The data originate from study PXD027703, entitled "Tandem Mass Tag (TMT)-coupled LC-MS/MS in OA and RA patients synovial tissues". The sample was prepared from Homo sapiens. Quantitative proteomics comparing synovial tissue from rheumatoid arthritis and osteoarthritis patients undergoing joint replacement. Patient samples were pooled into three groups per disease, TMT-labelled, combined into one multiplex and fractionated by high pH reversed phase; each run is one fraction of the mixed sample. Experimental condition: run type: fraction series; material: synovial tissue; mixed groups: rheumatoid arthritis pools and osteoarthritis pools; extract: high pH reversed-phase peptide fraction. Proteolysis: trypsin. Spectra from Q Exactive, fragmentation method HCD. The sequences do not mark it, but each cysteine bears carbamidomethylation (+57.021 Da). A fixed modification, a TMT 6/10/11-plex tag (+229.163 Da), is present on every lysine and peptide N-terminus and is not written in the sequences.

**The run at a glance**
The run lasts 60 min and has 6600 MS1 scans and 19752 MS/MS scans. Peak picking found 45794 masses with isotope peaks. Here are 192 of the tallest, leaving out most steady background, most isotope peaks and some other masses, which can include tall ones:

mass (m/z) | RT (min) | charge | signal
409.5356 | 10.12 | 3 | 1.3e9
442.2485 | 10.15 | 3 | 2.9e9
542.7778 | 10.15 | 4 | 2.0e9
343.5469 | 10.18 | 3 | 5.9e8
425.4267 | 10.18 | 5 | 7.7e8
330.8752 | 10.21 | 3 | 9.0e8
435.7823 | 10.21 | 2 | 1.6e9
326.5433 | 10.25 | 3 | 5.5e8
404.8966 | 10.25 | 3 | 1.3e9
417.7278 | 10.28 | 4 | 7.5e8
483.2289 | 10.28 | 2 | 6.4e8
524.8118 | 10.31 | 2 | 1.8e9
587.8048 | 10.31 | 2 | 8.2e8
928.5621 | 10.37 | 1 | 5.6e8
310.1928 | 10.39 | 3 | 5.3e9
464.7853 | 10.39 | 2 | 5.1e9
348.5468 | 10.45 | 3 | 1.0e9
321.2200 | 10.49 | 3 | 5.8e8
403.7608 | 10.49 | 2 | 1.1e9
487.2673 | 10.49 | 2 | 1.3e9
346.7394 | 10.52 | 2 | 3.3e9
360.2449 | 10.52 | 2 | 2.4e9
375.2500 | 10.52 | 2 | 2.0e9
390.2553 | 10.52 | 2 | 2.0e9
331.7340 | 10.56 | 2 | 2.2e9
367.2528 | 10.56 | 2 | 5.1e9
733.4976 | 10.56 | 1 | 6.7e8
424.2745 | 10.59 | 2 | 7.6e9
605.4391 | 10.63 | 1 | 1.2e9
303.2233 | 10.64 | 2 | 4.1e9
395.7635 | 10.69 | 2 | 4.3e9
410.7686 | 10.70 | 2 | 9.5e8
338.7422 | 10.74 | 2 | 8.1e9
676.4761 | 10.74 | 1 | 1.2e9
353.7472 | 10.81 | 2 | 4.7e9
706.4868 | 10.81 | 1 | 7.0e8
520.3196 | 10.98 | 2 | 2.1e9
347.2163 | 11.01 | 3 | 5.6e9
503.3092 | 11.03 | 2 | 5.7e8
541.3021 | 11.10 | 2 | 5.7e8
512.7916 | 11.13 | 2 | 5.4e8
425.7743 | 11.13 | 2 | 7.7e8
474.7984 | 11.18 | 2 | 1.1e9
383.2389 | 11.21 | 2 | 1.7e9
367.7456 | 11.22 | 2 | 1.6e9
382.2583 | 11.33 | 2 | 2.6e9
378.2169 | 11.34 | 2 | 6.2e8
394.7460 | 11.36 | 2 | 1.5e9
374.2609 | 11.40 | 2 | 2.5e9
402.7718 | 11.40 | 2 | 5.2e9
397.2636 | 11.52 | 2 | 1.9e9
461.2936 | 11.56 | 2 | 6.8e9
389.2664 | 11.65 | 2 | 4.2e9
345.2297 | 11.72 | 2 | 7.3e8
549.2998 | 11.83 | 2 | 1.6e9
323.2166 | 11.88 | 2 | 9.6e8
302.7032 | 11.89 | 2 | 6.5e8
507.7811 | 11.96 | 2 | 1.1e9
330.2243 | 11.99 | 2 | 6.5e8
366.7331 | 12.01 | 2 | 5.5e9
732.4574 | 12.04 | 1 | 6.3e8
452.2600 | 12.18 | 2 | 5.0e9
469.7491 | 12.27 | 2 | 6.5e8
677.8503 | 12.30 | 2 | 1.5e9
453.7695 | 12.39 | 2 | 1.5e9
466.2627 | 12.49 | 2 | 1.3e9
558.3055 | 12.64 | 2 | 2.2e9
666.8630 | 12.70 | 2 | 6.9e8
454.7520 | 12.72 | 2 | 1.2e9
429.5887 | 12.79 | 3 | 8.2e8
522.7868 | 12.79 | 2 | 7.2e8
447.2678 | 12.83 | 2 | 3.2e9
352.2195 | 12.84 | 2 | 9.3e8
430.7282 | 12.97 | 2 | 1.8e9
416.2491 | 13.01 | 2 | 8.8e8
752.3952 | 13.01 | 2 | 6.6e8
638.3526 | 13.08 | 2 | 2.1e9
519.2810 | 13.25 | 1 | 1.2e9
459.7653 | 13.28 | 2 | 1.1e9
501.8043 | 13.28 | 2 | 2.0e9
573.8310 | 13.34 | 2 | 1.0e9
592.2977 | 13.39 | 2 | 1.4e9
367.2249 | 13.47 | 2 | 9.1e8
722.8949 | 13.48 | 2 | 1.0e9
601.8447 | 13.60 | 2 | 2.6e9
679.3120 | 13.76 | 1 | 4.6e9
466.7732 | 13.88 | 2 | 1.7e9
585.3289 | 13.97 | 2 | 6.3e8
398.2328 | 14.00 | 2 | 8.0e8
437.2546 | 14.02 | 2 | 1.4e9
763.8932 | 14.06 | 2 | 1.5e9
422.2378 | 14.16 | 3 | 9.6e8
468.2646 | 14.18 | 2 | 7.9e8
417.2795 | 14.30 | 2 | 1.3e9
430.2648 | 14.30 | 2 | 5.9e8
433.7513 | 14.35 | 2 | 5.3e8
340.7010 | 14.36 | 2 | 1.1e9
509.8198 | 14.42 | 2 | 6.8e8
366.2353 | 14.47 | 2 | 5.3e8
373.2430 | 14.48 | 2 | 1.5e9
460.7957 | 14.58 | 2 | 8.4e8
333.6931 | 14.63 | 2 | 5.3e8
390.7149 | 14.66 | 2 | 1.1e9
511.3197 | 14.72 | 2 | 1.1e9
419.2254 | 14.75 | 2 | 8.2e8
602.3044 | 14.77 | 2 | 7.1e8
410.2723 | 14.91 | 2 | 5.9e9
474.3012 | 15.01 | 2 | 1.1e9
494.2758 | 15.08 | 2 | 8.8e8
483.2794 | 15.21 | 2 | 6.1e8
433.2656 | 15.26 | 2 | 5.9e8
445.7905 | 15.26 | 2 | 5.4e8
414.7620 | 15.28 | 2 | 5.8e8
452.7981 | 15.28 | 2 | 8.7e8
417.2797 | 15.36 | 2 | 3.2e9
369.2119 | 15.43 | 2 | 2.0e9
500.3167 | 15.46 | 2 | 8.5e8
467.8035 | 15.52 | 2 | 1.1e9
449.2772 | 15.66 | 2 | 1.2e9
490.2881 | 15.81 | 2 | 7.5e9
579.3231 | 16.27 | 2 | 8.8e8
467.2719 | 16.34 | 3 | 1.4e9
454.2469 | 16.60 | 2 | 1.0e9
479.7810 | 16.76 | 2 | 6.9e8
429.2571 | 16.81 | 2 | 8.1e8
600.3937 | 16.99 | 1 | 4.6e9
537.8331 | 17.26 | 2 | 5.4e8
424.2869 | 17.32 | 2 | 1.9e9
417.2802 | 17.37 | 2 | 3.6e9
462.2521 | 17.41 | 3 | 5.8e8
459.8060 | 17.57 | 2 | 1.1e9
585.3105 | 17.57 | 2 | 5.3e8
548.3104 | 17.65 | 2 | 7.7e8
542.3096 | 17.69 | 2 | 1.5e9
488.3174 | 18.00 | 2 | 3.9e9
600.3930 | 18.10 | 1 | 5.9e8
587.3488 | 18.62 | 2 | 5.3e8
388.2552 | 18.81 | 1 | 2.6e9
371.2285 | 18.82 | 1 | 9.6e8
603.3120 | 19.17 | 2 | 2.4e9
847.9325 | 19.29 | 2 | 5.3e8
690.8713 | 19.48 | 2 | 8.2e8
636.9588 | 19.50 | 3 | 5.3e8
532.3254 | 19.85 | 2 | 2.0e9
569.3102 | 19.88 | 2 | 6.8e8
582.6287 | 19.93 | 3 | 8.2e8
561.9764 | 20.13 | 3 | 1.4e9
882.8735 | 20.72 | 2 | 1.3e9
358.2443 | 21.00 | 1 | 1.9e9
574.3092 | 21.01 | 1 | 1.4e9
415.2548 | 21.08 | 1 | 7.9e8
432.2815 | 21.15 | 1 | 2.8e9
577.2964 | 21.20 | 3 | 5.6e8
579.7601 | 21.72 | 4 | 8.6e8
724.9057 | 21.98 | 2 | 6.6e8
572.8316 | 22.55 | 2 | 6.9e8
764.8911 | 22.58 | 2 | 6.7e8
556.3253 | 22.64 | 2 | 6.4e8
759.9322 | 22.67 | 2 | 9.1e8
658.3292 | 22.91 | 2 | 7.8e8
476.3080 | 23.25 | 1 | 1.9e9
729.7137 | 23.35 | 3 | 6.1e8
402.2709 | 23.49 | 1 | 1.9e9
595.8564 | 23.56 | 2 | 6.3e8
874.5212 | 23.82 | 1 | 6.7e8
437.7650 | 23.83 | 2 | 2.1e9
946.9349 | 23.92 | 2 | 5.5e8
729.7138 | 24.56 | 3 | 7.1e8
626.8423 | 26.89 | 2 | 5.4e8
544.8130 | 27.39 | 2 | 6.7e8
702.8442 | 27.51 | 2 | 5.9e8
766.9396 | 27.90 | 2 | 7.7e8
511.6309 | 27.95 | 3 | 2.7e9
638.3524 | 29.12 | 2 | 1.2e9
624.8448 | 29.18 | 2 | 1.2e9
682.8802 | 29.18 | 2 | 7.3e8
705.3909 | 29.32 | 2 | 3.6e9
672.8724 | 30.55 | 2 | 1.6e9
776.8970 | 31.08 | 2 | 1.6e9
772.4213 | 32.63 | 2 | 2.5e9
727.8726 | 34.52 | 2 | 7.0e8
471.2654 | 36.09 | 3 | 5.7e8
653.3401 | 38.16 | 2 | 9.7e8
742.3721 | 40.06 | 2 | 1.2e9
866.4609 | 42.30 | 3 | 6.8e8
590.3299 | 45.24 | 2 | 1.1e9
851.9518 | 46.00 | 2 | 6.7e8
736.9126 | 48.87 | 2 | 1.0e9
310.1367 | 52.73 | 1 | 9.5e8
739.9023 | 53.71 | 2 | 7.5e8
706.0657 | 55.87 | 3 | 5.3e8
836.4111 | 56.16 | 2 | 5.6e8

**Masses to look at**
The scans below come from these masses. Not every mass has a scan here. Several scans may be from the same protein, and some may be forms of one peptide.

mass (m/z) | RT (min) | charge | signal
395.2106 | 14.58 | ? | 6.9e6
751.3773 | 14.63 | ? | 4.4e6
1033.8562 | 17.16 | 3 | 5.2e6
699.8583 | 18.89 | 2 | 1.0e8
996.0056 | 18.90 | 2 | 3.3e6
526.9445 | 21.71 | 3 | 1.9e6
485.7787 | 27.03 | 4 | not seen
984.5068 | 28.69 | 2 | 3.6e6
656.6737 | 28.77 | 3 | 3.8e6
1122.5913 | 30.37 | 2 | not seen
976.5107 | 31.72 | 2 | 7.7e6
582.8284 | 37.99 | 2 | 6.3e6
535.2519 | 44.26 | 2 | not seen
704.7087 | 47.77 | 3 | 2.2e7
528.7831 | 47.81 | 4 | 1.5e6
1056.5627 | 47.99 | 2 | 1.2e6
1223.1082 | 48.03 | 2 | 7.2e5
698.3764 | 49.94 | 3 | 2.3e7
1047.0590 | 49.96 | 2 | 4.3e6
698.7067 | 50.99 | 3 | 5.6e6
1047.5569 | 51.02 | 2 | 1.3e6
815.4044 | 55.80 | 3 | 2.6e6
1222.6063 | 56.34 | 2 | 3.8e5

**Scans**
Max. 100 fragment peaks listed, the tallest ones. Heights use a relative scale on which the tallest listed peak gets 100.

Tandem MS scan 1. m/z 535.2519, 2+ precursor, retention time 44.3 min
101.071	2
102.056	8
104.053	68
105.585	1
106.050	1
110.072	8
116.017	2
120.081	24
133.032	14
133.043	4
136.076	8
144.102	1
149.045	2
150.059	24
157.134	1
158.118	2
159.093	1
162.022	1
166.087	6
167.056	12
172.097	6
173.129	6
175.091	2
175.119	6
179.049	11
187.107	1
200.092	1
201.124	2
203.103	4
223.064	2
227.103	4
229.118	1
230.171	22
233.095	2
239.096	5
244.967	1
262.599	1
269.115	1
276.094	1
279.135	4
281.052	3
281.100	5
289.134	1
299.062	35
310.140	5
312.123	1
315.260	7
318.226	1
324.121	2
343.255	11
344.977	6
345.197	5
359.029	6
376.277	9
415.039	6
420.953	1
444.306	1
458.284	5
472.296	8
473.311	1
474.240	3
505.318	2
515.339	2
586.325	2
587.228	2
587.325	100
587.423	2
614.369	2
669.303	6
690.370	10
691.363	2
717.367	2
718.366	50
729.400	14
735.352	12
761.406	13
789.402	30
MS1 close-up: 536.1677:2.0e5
Candidate sequences: {"IEDMAMM": "toss-up", "LEDMAMM": "toss-up"}
From: Myosin-1 (MYH1, P12882) (or a close relative)
Fragments explained for the leading candidate: 587.325 b3 | 104.053 immonium M | 718.366 b4 | 789.402 b5 | 150.059 y1 | 230.171 intact tag | 761.406 a5 | 343.255 b1 | 690.370 a4 | 472.296 b2 | 102.056 immonium E | 315.260 a1 | 281.100 y2 | 444.306 a2

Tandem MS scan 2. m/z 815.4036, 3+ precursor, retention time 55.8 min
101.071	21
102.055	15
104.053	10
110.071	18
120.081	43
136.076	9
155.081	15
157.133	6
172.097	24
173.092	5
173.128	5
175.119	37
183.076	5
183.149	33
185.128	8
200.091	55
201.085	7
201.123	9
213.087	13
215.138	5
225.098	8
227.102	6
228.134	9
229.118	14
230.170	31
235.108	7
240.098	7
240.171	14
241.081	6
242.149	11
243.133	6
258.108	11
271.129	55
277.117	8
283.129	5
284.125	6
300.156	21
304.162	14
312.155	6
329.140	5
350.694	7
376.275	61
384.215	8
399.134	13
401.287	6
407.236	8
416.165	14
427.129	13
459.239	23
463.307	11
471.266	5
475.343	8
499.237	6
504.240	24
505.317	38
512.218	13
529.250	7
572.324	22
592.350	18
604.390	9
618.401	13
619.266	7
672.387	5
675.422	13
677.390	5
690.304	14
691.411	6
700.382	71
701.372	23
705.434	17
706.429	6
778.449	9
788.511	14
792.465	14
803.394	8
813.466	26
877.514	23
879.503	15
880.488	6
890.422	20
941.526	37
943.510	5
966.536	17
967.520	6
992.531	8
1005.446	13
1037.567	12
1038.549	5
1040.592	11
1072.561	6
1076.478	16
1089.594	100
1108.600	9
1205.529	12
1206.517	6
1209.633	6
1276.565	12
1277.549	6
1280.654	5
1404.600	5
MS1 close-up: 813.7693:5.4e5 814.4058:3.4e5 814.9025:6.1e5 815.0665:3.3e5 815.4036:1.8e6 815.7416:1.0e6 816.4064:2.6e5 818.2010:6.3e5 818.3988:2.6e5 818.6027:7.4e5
Candidate sequences: {"NDLQLQVQAEADSLADAEER": "very likely"}
From: Myosin-1 (MYH1, P12882)
Peaks accounted for: 700.382 b4 | 175.119 y1 | 941.526 b6 | 230.170 intact tag | 813.466 b5 | 504.240 y4 | 459.239 b2 | 572.324 b3 | 101.071 immonium Q | 300.156 internal LAD | 890.422 y8 | 1076.478 y10 | 102.055 immonium E | 304.162 y2 | 690.304 y6 | 1005.446 y9 | 1205.529 y11 | 1276.565 y12 | 1040.592 b7 | 258.108 internal ADA | 803.394 y7 | 619.266 y5 | 672.387 a4

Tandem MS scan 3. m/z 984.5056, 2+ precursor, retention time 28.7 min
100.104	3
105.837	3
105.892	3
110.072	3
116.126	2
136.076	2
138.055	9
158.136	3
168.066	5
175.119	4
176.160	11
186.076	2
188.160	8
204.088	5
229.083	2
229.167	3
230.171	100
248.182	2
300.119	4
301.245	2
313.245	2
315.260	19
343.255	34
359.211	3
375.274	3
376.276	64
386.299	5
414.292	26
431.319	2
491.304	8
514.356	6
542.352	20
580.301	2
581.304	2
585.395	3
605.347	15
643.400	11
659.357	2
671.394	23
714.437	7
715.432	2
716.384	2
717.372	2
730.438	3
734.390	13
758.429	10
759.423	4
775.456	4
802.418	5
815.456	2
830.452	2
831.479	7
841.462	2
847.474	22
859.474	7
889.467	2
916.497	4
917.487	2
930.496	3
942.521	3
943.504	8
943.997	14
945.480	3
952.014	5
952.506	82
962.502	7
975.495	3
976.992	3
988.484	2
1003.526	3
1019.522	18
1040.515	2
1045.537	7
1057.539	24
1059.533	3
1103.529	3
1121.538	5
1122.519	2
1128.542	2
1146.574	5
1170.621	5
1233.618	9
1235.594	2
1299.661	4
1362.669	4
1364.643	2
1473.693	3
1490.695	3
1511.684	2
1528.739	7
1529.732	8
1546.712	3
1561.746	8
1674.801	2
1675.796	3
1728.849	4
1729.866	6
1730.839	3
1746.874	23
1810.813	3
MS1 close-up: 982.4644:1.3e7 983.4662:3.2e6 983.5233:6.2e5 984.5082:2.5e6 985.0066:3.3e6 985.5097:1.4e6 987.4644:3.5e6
Candidate sequences: {"LAQESTM[Oxidation]DIENDK": "near certain"}
From: Myosin-1 (MYH1, P12882)
Peaks accounted for: 230.171 intact tag | 952.506 parent-CH4SO++ | 376.276 y1 | 343.255 b1 | 414.292 b2 | 1057.539 b8-CH4SO | 671.394 b4 | 847.474 y5 | 542.352 b3 | 315.260 a1 | 605.347 y3 | 734.390 y4 | 643.400 a4 | 758.429 b5 | 1233.618 y9-CH4SO | 491.304 y2 | 1529.732 b12-CH4SO isotope | 1528.739 b12-CH4SO | 1045.537 y7-CH4SO | 859.474 b6 | 962.502 y6 | 831.479 a6 | 514.356 a3 | 386.299 a2 | 1121.538 b8 | 1170.621 b9-CH4SO | 1299.661 b10-CH4SO | 1362.669 y10-CH4SO | 1103.529 b8-H2O | 975.495 parent-H2O++ | 945.480 y6-NH3 | 841.462 b6-H2O | 830.452 y5-NH3 | 716.384 y4-H2O

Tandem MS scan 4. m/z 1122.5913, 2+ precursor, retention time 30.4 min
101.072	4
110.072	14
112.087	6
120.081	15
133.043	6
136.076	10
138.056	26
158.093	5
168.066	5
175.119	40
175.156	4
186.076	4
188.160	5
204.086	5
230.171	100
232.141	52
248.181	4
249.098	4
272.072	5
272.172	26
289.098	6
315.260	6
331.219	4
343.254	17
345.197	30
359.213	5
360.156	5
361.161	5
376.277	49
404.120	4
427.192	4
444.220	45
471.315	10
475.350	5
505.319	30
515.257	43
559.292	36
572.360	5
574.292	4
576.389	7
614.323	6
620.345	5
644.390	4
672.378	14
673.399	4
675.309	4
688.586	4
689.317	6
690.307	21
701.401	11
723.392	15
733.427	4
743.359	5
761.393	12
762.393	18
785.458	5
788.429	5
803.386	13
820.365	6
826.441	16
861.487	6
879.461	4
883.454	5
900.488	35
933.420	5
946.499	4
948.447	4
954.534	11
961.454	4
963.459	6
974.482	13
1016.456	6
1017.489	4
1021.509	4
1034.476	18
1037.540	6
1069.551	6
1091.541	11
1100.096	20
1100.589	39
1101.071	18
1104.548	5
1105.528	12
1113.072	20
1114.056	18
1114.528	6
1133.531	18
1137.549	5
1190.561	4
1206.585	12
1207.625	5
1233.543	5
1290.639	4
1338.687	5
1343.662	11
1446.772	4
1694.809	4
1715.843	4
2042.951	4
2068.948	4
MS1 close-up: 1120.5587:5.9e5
Candidate sequences: {"LQTESGEYSRQLDEK as its M+3 isotope": "very likely", "LQTESGEYSRQ[Deamidated]LDEK as its M+2 isotope": "long shot"}
From: Myosin-1 (MYH1, P12882)
Fragments explained for the leading candidate: 230.171 intact tag | 376.277 y1 | 505.319 y2 | 343.254 b1 | 1206.585 b9-H2O | 701.401 b4 | 136.076 immonium Y | 471.315 b2 | 861.487 y5 | 315.260 a1 | 112.087 immonium R-NH3 | 620.345 y3 | 788.429 b5 | 572.360 b3 | 1137.549 b8 | 101.072 immonium Q | 733.427 y4

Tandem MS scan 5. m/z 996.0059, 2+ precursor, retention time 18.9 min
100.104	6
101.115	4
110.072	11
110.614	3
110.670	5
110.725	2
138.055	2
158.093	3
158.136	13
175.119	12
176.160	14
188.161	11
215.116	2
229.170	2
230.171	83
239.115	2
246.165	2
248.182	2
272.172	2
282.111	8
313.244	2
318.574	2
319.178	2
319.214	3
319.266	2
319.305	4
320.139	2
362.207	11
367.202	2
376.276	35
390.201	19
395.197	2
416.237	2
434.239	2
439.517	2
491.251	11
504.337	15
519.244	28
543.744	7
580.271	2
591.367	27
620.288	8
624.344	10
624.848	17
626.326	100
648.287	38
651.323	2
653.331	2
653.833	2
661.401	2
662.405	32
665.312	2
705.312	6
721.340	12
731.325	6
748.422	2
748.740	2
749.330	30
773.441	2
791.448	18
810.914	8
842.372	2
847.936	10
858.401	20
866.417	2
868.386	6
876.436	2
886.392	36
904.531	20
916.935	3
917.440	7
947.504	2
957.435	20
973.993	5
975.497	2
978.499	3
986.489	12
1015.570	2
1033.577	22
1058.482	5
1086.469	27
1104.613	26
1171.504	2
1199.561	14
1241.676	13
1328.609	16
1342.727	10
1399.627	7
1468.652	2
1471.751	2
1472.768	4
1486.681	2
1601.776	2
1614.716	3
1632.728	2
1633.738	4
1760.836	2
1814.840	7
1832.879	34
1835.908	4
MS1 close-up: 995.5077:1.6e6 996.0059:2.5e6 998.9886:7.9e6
Candidate sequences: {"CEETHAELEASQK as its M+1 isotope": "near certain"}
From: Myosin-1 (MYH1, P12882) (or a close relative)
Peaks accounted for: 230.171 intact tag | 648.287 b3 | 886.392 b5 | 376.276 y1 | 662.405 y4 | 749.330 b4 | 519.244 b2 | 1086.469 b7 | 591.367 y3 | 1104.613 y8 | 1033.577 y7 | 858.401 a5 | 904.531 y6 | 957.435 b6 | 390.201 b1 | 791.448 y5 | 1328.609 b9 | 504.337 y2 | 1199.561 b8 | 1241.676 y9 | 986.489 parent-H2O++ | 721.340 a4 | 362.207 a1 | 491.251 a2 | 110.072 immonium H | 1342.727 y10 | 620.288 a3 | 543.744 b7++ | 1399.627 b10 | 731.325 b4-H2O | 868.386 b5-H2O | 1058.482 a7 | 1614.716 b12 | 1471.751 y11 | 1486.681 b11 | 1015.570 y7-H2O | 1468.652 b11-H2O | 773.441 y5-H2O | 239.115 internal TH

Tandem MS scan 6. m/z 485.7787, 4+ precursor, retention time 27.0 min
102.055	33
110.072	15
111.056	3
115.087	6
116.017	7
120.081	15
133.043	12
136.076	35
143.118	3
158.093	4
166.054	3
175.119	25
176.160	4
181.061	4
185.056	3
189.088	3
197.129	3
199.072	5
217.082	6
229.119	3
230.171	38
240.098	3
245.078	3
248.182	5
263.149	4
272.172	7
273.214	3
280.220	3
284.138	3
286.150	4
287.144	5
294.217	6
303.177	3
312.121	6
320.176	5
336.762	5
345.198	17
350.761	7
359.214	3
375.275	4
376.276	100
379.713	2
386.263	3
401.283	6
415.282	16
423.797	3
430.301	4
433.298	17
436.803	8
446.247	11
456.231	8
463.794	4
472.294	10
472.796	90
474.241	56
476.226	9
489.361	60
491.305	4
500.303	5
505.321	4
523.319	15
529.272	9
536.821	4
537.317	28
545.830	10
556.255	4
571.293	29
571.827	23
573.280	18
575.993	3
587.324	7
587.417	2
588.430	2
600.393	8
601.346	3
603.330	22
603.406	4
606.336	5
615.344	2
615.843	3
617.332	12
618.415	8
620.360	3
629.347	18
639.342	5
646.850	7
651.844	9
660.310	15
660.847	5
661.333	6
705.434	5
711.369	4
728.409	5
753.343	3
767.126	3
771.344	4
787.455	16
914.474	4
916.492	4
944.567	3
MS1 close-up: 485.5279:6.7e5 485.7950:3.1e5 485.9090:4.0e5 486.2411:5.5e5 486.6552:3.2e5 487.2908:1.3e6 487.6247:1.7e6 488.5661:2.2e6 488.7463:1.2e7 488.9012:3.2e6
Candidate sequences: {"KLEDECSELK as its M+2 isotope": "near certain"}
From: Myosin-1 (MYH1, P12882) (or a close relative)
Peaks accounted for: 376.276 y1 | 472.796 b4++ | 489.361 y2 | 230.171 intact tag | 102.055 immonium E | 537.317 b5++ | 415.282 b3++ | 133.043 immonium C(cam) | 617.332 b6++ | 651.844 b7-H2O++ | 600.393 y3-H2O | 350.761 b2++ | 294.217 b1++ | 660.847 b7++ | 705.434 y4 | 463.794 b4-H2O++

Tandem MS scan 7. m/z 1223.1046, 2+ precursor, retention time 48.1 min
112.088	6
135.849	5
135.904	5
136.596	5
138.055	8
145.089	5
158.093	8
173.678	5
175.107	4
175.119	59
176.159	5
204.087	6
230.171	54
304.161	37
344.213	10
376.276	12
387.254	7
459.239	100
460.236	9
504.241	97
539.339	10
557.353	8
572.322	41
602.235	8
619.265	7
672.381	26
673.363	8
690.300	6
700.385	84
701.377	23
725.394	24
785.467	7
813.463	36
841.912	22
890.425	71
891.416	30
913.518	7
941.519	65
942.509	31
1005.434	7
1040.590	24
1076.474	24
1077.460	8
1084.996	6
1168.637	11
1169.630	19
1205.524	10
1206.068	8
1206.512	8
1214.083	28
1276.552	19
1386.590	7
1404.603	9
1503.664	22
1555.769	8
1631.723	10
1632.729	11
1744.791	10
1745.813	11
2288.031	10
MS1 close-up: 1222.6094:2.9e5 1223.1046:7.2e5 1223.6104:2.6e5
Compared with scan 2, this peptide measures about 1.01 Da heavier. Recurring here: scan 2's y4, y5, y6, y8, y9, y10, y11 and y12.
Candidate sequences: {"NDLQLQVQ[Deamidated]AEADSLADAEER": "very likely", "NDLQLQ[Deamidated]VQAEADSLADAEER": "long shot"}
From: Myosin-1 (MYH1, P12882)
Fragments explained for the leading candidate: 459.239 b2 | 504.241 y4 | 700.385 b4 | 890.425 y8 | 941.519 b6 | 175.119 y1 | 230.171 intact tag | 572.322 b3 | 304.161 y2 | 813.463 b5 | 1214.083 parent-H2O++ | 672.381 a4 | 1076.474 y10 | 1040.590 b7 | 1276.552 y12 | 1169.630 b8 | 1745.813 y16 | 1632.729 y15 | 344.213 b1 | 1205.524 y11 | 158.093 y1-NH3 | 1555.769 b12 | 602.235 y5-NH3 | 1005.434 y9 | 785.467 a5 | 619.265 y5 | 690.300 y6 | 112.088 immonium R-NH3

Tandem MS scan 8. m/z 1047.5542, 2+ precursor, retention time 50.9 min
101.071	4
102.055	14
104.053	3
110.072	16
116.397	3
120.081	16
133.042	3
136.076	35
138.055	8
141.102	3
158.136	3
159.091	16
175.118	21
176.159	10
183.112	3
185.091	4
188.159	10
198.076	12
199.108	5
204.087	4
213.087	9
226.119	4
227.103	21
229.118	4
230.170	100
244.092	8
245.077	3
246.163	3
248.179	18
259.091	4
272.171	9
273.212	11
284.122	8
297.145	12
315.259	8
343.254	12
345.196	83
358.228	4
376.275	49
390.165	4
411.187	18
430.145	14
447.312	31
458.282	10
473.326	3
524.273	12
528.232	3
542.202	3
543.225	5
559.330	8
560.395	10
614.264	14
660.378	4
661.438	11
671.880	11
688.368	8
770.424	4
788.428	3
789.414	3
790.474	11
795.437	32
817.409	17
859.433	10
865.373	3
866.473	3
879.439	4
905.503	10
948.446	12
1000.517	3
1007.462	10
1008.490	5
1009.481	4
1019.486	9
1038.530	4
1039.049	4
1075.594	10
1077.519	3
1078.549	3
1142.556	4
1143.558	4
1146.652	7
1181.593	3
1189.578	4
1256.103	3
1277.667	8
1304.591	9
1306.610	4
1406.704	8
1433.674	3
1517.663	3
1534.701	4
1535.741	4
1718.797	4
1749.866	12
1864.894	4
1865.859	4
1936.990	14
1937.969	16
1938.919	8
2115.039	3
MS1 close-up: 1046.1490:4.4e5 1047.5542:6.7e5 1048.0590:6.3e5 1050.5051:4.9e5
Candidate sequences: {"N[Deamidated]LTEEMAGLDETIAK": "near certain"}
From: Myosin-1 (MYH1, P12882) (or a close relative)
Peaks accounted for: 230.170 intact tag | 345.196 b1 | 376.275 y1 | 447.312 y2 | 817.409 b5 | 102.055 immonium E | 948.446 b6 | 790.474 y5 | 661.438 y4 | 560.395 y3 | 905.503 y6 | 458.282 b2 | 1075.594 y8 | 1019.486 b7 | 559.330 b3 | 1277.667 y10 | 688.368 b4 | 1146.652 y9 | 1534.701 b12 | 1039.049 parent-NH3++ | 1189.578 b9 | 1718.797 b14 | 660.378 a4 | 1038.530 parent-H2O++ | 789.414 a5 | 1433.674 b11 | 866.473 y14-H2O++ | 1517.663 b12-NH3 | 104.053 immonium M

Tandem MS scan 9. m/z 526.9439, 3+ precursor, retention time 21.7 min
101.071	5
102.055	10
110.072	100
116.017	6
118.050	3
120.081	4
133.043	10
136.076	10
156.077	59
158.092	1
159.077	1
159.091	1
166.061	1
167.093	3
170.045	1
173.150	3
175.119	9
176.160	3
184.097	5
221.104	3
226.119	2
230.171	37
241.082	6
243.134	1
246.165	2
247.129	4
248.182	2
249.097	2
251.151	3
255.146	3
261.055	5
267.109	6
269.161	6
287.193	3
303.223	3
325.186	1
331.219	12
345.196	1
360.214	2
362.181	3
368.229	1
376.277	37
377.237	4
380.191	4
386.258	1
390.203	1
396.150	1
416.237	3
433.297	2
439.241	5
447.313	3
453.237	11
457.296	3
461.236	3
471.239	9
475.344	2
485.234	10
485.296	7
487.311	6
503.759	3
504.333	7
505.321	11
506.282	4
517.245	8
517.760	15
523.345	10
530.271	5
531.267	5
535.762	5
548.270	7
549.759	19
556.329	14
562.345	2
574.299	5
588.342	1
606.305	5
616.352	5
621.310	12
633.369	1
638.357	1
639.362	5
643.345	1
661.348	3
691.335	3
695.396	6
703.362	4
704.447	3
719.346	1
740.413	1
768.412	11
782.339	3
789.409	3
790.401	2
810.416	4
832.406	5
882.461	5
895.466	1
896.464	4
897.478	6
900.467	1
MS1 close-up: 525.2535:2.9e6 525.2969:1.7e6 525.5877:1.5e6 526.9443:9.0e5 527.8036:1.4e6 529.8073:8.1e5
Candidate sequences: {"TPGAM[Oxidation]EHELVLH": "near certain"}
From: Myosin-1 (MYH1, P12882) (or a close relative)
Peaks accounted for: 110.072 immonium H | 156.077 y1 | 230.171 intact tag | 549.759 b8++ | 556.329 b4 | 331.219 b1 | 768.412 b6-CH4SO | 485.234 b7++ | 102.055 immonium E | 485.296 b3 | 269.161 y2 | 606.305 b9++ | 832.406 b6 | 703.362 b5 | 380.191 internal HEL | 303.223 a1 | 251.151 y2-H2O | 457.296 a3 | 362.181 internal HEL-H2O | 226.119 internal PGA | 396.150 internal EHE | 368.229 y3

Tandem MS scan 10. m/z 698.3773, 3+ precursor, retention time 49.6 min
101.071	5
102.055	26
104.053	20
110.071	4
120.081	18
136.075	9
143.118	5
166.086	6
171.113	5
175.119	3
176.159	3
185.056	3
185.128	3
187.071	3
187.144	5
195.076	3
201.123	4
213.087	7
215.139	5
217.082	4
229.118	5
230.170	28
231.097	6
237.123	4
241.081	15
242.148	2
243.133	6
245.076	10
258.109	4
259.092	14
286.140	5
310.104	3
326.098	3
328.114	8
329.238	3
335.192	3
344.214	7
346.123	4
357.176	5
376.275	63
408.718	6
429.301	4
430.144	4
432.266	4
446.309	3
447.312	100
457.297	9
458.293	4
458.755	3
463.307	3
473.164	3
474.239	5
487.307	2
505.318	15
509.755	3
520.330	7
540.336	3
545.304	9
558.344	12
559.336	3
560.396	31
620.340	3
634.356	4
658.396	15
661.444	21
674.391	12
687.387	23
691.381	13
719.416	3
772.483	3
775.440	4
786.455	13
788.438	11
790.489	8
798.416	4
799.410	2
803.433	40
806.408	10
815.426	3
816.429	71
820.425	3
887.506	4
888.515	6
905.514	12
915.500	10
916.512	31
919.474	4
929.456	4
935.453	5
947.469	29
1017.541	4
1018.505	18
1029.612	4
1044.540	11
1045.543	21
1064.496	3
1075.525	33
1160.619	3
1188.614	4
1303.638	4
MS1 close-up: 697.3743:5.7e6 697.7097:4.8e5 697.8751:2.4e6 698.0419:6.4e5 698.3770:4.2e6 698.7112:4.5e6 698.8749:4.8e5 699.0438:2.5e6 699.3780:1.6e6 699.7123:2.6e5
Against scan 8, this peptide measures about 0.98 Da lighter. Shared peaks include scan 8's y1, y2, y3, y4, y5 and y6. Moved by the same mass: scan 8's b1 to 344.214, b2 to 457.297, b3 to 558.344, b4 to 687.387, b5 to 816.429.
Candidate sequences: {"NLTEEMAGLDETIAK": "near certain"}
From: Myosin-1 (MYH1, P12882) (or a close relative)
Peaks accounted for: 447.312 y2 | 816.429 b5 | 376.275 y1 | 1075.525 b8 | 560.396 y3 | 947.469 b6 | 230.170 intact tag | 102.055 immonium E | 687.387 b4 | 661.444 y4 | 104.053 immonium M | 1018.505 b7 | 241.081 internal EE-H2O | 259.092 internal EE | 558.344 b3 | 905.514 y6 | 788.438 a5 | 245.076 internal DE | 457.297 b2 | 790.489 y5 | 328.114 internal DET-H2O | 344.214 b1 | 213.087 internal TE-H2O | 231.097 internal TE | 229.118 internal LD | 143.118 internal GL-CO | 286.140 internal GLD | 357.176 internal AGLD | 171.113 internal GL | 187.144 internal LT-CO | 215.139 internal LT | 1188.614 b9 | 887.506 y6-H2O | 919.474 a6 | 1303.638 b10 | 429.301 a2 | 346.123 internal DET | 798.416 b5-H2O | 201.123 internal LD-CO | 217.082 internal DE-CO | 929.456 b6-H2O | 540.336 b3-H2O | 185.128 internal IA | 1160.619 a9 | 799.410 b5-NH3 | 242.148 internal AGL

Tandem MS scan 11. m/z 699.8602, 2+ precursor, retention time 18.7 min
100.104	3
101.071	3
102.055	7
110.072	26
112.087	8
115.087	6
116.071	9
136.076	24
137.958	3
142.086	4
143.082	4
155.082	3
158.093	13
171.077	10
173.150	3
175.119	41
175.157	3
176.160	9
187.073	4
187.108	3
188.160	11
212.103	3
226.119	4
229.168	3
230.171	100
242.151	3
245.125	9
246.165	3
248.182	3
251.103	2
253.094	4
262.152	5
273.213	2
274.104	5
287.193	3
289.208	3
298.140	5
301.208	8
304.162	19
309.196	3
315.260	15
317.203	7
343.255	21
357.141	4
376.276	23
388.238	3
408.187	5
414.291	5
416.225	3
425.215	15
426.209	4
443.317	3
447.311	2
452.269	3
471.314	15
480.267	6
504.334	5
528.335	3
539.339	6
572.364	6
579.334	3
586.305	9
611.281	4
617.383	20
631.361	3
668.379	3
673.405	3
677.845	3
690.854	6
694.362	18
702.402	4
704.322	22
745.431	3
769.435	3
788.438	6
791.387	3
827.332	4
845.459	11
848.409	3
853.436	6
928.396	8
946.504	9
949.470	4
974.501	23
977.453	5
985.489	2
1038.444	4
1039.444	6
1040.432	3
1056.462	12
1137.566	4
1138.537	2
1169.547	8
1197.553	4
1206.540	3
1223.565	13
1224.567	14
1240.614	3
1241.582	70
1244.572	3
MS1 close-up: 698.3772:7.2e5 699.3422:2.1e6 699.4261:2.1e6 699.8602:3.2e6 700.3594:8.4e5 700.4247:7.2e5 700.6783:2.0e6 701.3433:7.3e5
Candidate sequences: {"LQTESGEYSR": "near certain"}
From: Myosin-1 (MYH1, P12882)
Peaks accounted for: 230.171 intact tag | 175.119 y1 | 136.076 immonium Y | 974.501 b7 | 343.255 b1 | 471.314 b2 | 315.260 a1 | 425.215 y3 | 158.093 y1-NH3 | 1056.462 y9 | 845.459 b6 | 946.504 a7 | 245.125 y2-NH3 | 112.087 immonium R-NH3 | 928.396 y8 | 102.055 immonium E | 690.854 parent-H2O++ | 572.364 b3 | 788.438 b5 | 1039.444 y9-NH3 | 408.187 y3-NH3 | 274.104 internal ESG | 262.152 y2 | 611.281 y5 | 1038.444 y9-H2O | 1137.566 b8 | 101.071 immonium Q | 443.317 a2

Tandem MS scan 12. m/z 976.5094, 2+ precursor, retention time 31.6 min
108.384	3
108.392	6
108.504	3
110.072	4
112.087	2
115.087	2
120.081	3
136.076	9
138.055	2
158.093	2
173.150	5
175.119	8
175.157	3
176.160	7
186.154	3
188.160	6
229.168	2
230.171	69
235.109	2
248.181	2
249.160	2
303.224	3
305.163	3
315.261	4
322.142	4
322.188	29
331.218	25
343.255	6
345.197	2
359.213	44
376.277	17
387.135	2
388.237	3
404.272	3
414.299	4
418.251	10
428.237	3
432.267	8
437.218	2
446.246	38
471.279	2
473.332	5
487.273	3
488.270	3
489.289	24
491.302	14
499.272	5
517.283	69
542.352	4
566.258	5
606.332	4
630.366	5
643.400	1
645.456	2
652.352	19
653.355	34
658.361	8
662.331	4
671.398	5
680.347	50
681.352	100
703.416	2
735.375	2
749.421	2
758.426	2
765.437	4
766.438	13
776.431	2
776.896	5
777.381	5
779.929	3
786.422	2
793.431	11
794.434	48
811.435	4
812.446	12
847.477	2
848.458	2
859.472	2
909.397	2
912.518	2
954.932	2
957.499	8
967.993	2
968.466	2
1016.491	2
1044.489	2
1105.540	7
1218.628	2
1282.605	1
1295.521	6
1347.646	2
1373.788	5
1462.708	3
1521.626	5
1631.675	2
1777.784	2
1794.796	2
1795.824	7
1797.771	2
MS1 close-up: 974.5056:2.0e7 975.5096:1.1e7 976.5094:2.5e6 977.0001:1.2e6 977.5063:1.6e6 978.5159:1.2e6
Against scan 3, this peptide measures about 15.99 Da lighter. Shared peaks include scan 3's b2, b3, b4, b5, b6, y1, y2 and y5. Shifted by that mass: that scan's b8 to 1105.540.
Candidate sequences: {"LAQESTMDIENDK": "very likely"}
From: Myosin-1 (MYH1, P12882)
Peaks accounted for: 230.171 intact tag | 376.277 y1 | 491.302 y2 | 1105.540 b8 | 343.255 b1 | 671.398 b4 | 542.352 b3 | 414.299 b2 | 315.261 a1 | 859.472 b6 | 847.477 y5 | 967.993 parent-NH3++ | 758.426 b5 | 1218.628 b9 | 643.400 a4

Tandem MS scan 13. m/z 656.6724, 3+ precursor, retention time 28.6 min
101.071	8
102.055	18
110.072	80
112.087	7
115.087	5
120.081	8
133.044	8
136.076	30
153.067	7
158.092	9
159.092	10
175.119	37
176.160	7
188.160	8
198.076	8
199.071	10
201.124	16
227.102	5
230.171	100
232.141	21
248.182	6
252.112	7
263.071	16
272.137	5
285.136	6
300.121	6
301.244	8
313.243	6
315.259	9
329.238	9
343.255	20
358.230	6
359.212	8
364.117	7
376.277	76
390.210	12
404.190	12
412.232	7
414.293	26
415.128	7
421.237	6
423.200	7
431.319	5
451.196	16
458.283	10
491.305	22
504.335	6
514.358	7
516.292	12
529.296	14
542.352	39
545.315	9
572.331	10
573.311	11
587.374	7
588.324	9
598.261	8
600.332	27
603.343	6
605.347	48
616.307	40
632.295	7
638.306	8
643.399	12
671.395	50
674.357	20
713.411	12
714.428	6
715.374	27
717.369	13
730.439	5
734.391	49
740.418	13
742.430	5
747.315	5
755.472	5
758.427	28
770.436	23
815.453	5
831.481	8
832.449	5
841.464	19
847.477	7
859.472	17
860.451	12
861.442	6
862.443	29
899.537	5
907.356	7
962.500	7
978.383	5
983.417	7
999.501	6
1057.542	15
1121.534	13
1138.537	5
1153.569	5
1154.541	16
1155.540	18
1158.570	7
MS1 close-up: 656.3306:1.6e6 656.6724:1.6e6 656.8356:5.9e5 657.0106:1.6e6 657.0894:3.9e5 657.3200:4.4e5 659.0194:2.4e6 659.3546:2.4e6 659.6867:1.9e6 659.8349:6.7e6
Same neutral mass as scan 3, in a different charge state and at about the same time. Shared peaks include scan 3's b6, b8, y1, y2, y3, y4, y5 and y6.
Candidate sequences: {"LAQESTM[Oxidation]DIENDK": "near certain"}
From: Myosin-1 (MYH1, P12882)
Peaks accounted for: 230.171 intact tag | 376.277 y1 | 671.395 b4 | 734.391 y4 | 605.347 y3 | 542.352 b3 | 758.427 b5 | 414.293 b2 | 491.305 y2 | 343.255 b1 | 841.464 b6-H2O | 102.055 immonium E | 859.472 b6 | 1057.542 b8-CH4SO | 1121.534 b8 | 740.418 b5-H2O | 717.369 y4-NH3 | 643.399 a4 | 588.324 y3-NH3 | 315.259 a1 | 101.071 immonium Q | 831.481 a6 | 364.117 internal TM[Oxidation]D | 962.500 y6 | 514.358 a3 | 847.477 y5

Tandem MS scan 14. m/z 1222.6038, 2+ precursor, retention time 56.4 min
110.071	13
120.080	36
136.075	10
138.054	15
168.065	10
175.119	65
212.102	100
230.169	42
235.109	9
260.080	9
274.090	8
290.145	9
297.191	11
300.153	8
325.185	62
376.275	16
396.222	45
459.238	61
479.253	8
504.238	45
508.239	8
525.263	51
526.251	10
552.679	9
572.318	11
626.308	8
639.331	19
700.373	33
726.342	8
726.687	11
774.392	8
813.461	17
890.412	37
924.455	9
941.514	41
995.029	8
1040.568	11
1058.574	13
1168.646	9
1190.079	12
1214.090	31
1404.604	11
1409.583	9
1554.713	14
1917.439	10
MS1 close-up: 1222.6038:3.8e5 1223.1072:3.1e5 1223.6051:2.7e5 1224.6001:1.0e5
Same neutral mass as scan 2, in a different charge state. Recurring here: scan 2's b3, b4, b5, b6, b7, y1, y4 and y8.
Candidate sequences: {"NDLQLQVQAEADSLADAEER": "very likely"}
From: Myosin-1 (MYH1, P12882)
Peaks accounted for: 175.119 y1 | 459.238 b2 | 504.238 y4 | 230.169 intact tag | 941.514 b6 | 890.412 y8 | 700.373 b4 | 1214.090 parent-NH3++ | 813.461 b5 | 1040.568 b7 | 1404.604 y13 | 572.318 b3 | 1168.646 b8 | 300.153 internal LAD

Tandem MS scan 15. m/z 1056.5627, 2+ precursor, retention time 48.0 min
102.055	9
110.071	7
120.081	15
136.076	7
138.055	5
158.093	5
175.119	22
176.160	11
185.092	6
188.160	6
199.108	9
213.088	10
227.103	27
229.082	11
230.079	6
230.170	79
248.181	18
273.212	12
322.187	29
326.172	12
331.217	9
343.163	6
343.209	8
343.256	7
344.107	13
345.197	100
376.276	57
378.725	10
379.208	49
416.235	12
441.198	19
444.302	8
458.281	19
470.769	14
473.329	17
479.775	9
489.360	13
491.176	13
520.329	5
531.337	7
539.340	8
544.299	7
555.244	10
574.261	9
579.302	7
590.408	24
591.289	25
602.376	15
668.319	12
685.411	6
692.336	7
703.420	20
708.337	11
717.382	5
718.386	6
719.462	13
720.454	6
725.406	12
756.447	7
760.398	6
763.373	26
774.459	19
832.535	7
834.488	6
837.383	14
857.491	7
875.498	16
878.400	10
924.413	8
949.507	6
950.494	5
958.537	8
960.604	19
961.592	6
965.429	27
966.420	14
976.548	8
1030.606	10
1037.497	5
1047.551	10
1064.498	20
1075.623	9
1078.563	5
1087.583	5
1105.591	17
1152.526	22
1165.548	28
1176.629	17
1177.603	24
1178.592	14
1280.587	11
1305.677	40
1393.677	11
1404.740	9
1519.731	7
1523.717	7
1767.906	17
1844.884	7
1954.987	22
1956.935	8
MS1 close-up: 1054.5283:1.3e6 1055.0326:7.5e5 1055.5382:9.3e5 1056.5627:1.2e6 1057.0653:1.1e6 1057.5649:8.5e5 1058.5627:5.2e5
Candidate sequences: {"N[Deamidated]AYEESLDQLETLK": "near certain"}
From: Myosin-1 (MYH1, P12882) (or a close relative)
Peaks accounted for: 345.197 b1 | 230.170 intact tag | 376.276 y1 | 590.408 y3 | 1152.526 b8 | 960.604 y6 | 1767.906 y13 | 837.383 b5 | 489.360 y2 | 416.235 b2 | 1393.677 b10 | 708.337 b4 | 1280.587 b9 | 1047.551 parent-H2O++ | 1075.623 y7 | 102.055 immonium E | 924.413 b6 | 136.076 immonium Y | 832.535 y5 | 579.302 b3 | 1037.497 b7

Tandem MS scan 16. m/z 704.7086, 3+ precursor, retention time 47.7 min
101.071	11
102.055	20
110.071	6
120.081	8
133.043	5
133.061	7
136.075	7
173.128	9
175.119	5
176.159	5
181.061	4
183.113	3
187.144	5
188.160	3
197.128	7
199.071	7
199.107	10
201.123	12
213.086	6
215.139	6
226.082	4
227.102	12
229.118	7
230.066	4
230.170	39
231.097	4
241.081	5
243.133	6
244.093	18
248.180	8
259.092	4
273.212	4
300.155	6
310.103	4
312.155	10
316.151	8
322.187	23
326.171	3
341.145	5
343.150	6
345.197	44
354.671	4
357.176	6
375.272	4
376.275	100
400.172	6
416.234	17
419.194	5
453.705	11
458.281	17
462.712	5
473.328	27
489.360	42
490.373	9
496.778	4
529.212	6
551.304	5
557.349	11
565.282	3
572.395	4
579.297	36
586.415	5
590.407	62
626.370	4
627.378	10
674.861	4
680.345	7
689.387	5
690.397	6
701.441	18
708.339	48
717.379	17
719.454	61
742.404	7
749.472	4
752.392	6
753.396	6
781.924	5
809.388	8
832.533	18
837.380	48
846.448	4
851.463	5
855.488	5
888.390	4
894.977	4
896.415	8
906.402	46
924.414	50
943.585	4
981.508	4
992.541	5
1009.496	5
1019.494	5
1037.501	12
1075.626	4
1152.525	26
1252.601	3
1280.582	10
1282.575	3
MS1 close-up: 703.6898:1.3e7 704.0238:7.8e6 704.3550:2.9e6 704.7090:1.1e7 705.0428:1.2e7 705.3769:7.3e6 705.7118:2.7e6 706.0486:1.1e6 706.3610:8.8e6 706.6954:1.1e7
Same neutral mass as scan 15, at another charge and at about the same time. The peaks in common include that scan's b7, b8, b9, y1, y2, y3, y5 and y7.
Candidate sequences: {"N[Deamidated]AYEESLDQLETLK": "near certain"}
From: Myosin-1 (MYH1, P12882) (or a close relative)
Peaks accounted for: 376.275 y1 | 590.407 y3 | 719.454 y4 | 924.414 b6 | 837.380 b5 | 708.339 b4 | 906.402 b6-H2O | 345.197 b1 | 489.360 y2 | 230.170 intact tag | 579.297 b3 | 1152.525 b8 | 102.055 immonium E | 701.441 y4-H2O | 832.533 y5 | 244.093 internal DQ | 416.234 b2 | 1037.501 b7 | 201.123 internal SL | 101.071 immonium Q | 1280.582 b9 | 173.128 internal SL-CO | 809.388 a5 | 896.415 a6 | 316.151 internal SLD | 229.118 internal LD | 136.075 immonium Y | 197.128 internal TL-H2O | 680.345 a4 | 357.176 internal LDQ | 213.086 internal ET-H2O | 243.133 internal LE | 215.139 internal TL | 551.304 a3 | 1019.494 b7-H2O | 241.081 internal EE-H2O | 187.144 internal TL-CO | 231.097 internal ET | 259.092 internal EE | 572.395 y3-H2O | 1075.626 y7 | 183.113 internal SL-H2O

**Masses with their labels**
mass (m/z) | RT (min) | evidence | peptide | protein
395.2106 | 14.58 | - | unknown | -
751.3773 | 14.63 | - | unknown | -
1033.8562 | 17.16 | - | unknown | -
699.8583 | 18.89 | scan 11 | LQTESGEYSR | MYH1
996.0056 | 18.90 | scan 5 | CEETHAELEASQK as its M+1 isotope | MYH1 (or a close relative)
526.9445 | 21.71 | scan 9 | TPGAM[Oxidation]EHELVLH | MYH1 (or a close relative)
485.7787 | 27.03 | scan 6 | KLEDECSELK as its M+2 isotope | MYH1 (or a close relative)
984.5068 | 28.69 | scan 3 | LAQESTM[Oxidation]DIENDK | MYH1
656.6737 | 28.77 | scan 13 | LAQESTM[Oxidation]DIENDK | MYH1
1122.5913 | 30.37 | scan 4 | LQTESGEYSRQLDEK as its M+3 isotope | MYH1
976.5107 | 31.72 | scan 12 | LAQESTMDIENDK | MYH1
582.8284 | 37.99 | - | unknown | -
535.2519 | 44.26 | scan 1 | IEDMAMM (I or L uncertain) | MYH1 (or a close relative)
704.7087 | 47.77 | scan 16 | N[Deamidated]AYEESLDQLETLK | MYH1 (or a close relative)
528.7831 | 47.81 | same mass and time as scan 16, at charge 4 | N[Deamidated]AYEESLDQLETLK | MYH1 (or a close relative)
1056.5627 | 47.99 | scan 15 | N[Deamidated]AYEESLDQLETLK | MYH1 (or a close relative)
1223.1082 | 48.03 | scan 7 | NDLQLQVQ[Deamidated]AEADSLADAEER (site uncertain) | MYH1
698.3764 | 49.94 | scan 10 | NLTEEMAGLDETIAK | MYH1 (or a close relative)
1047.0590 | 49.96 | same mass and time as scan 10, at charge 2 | NLTEEMAGLDETIAK | MYH1 (or a close relative)
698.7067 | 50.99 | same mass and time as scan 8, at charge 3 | N[Deamidated]LTEEMAGLDETIAK | MYH1 (or a close relative)
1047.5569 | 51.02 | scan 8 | N[Deamidated]LTEEMAGLDETIAK | MYH1 (or a close relative)
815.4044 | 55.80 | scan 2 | NDLQLQVQAEADSLADAEER | MYH1
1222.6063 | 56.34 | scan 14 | NDLQLQVQAEADSLADAEER | MYH1

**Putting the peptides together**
- Scans 1, 2, 3, 4, 5, 6, 7, 8, 9, 10, 11, 12, 13, 14, 15 and 16: 10 peptides of Myosin-1 (MYH1, P12882). These scans cover residues 88-94, 684-695, 889-908, 946-955, 981-995, 1065-1077, 1284-1298, 1464-1476 and 1490-1503 of its 1939 residues. 6 of the peptides could also come from a close relative.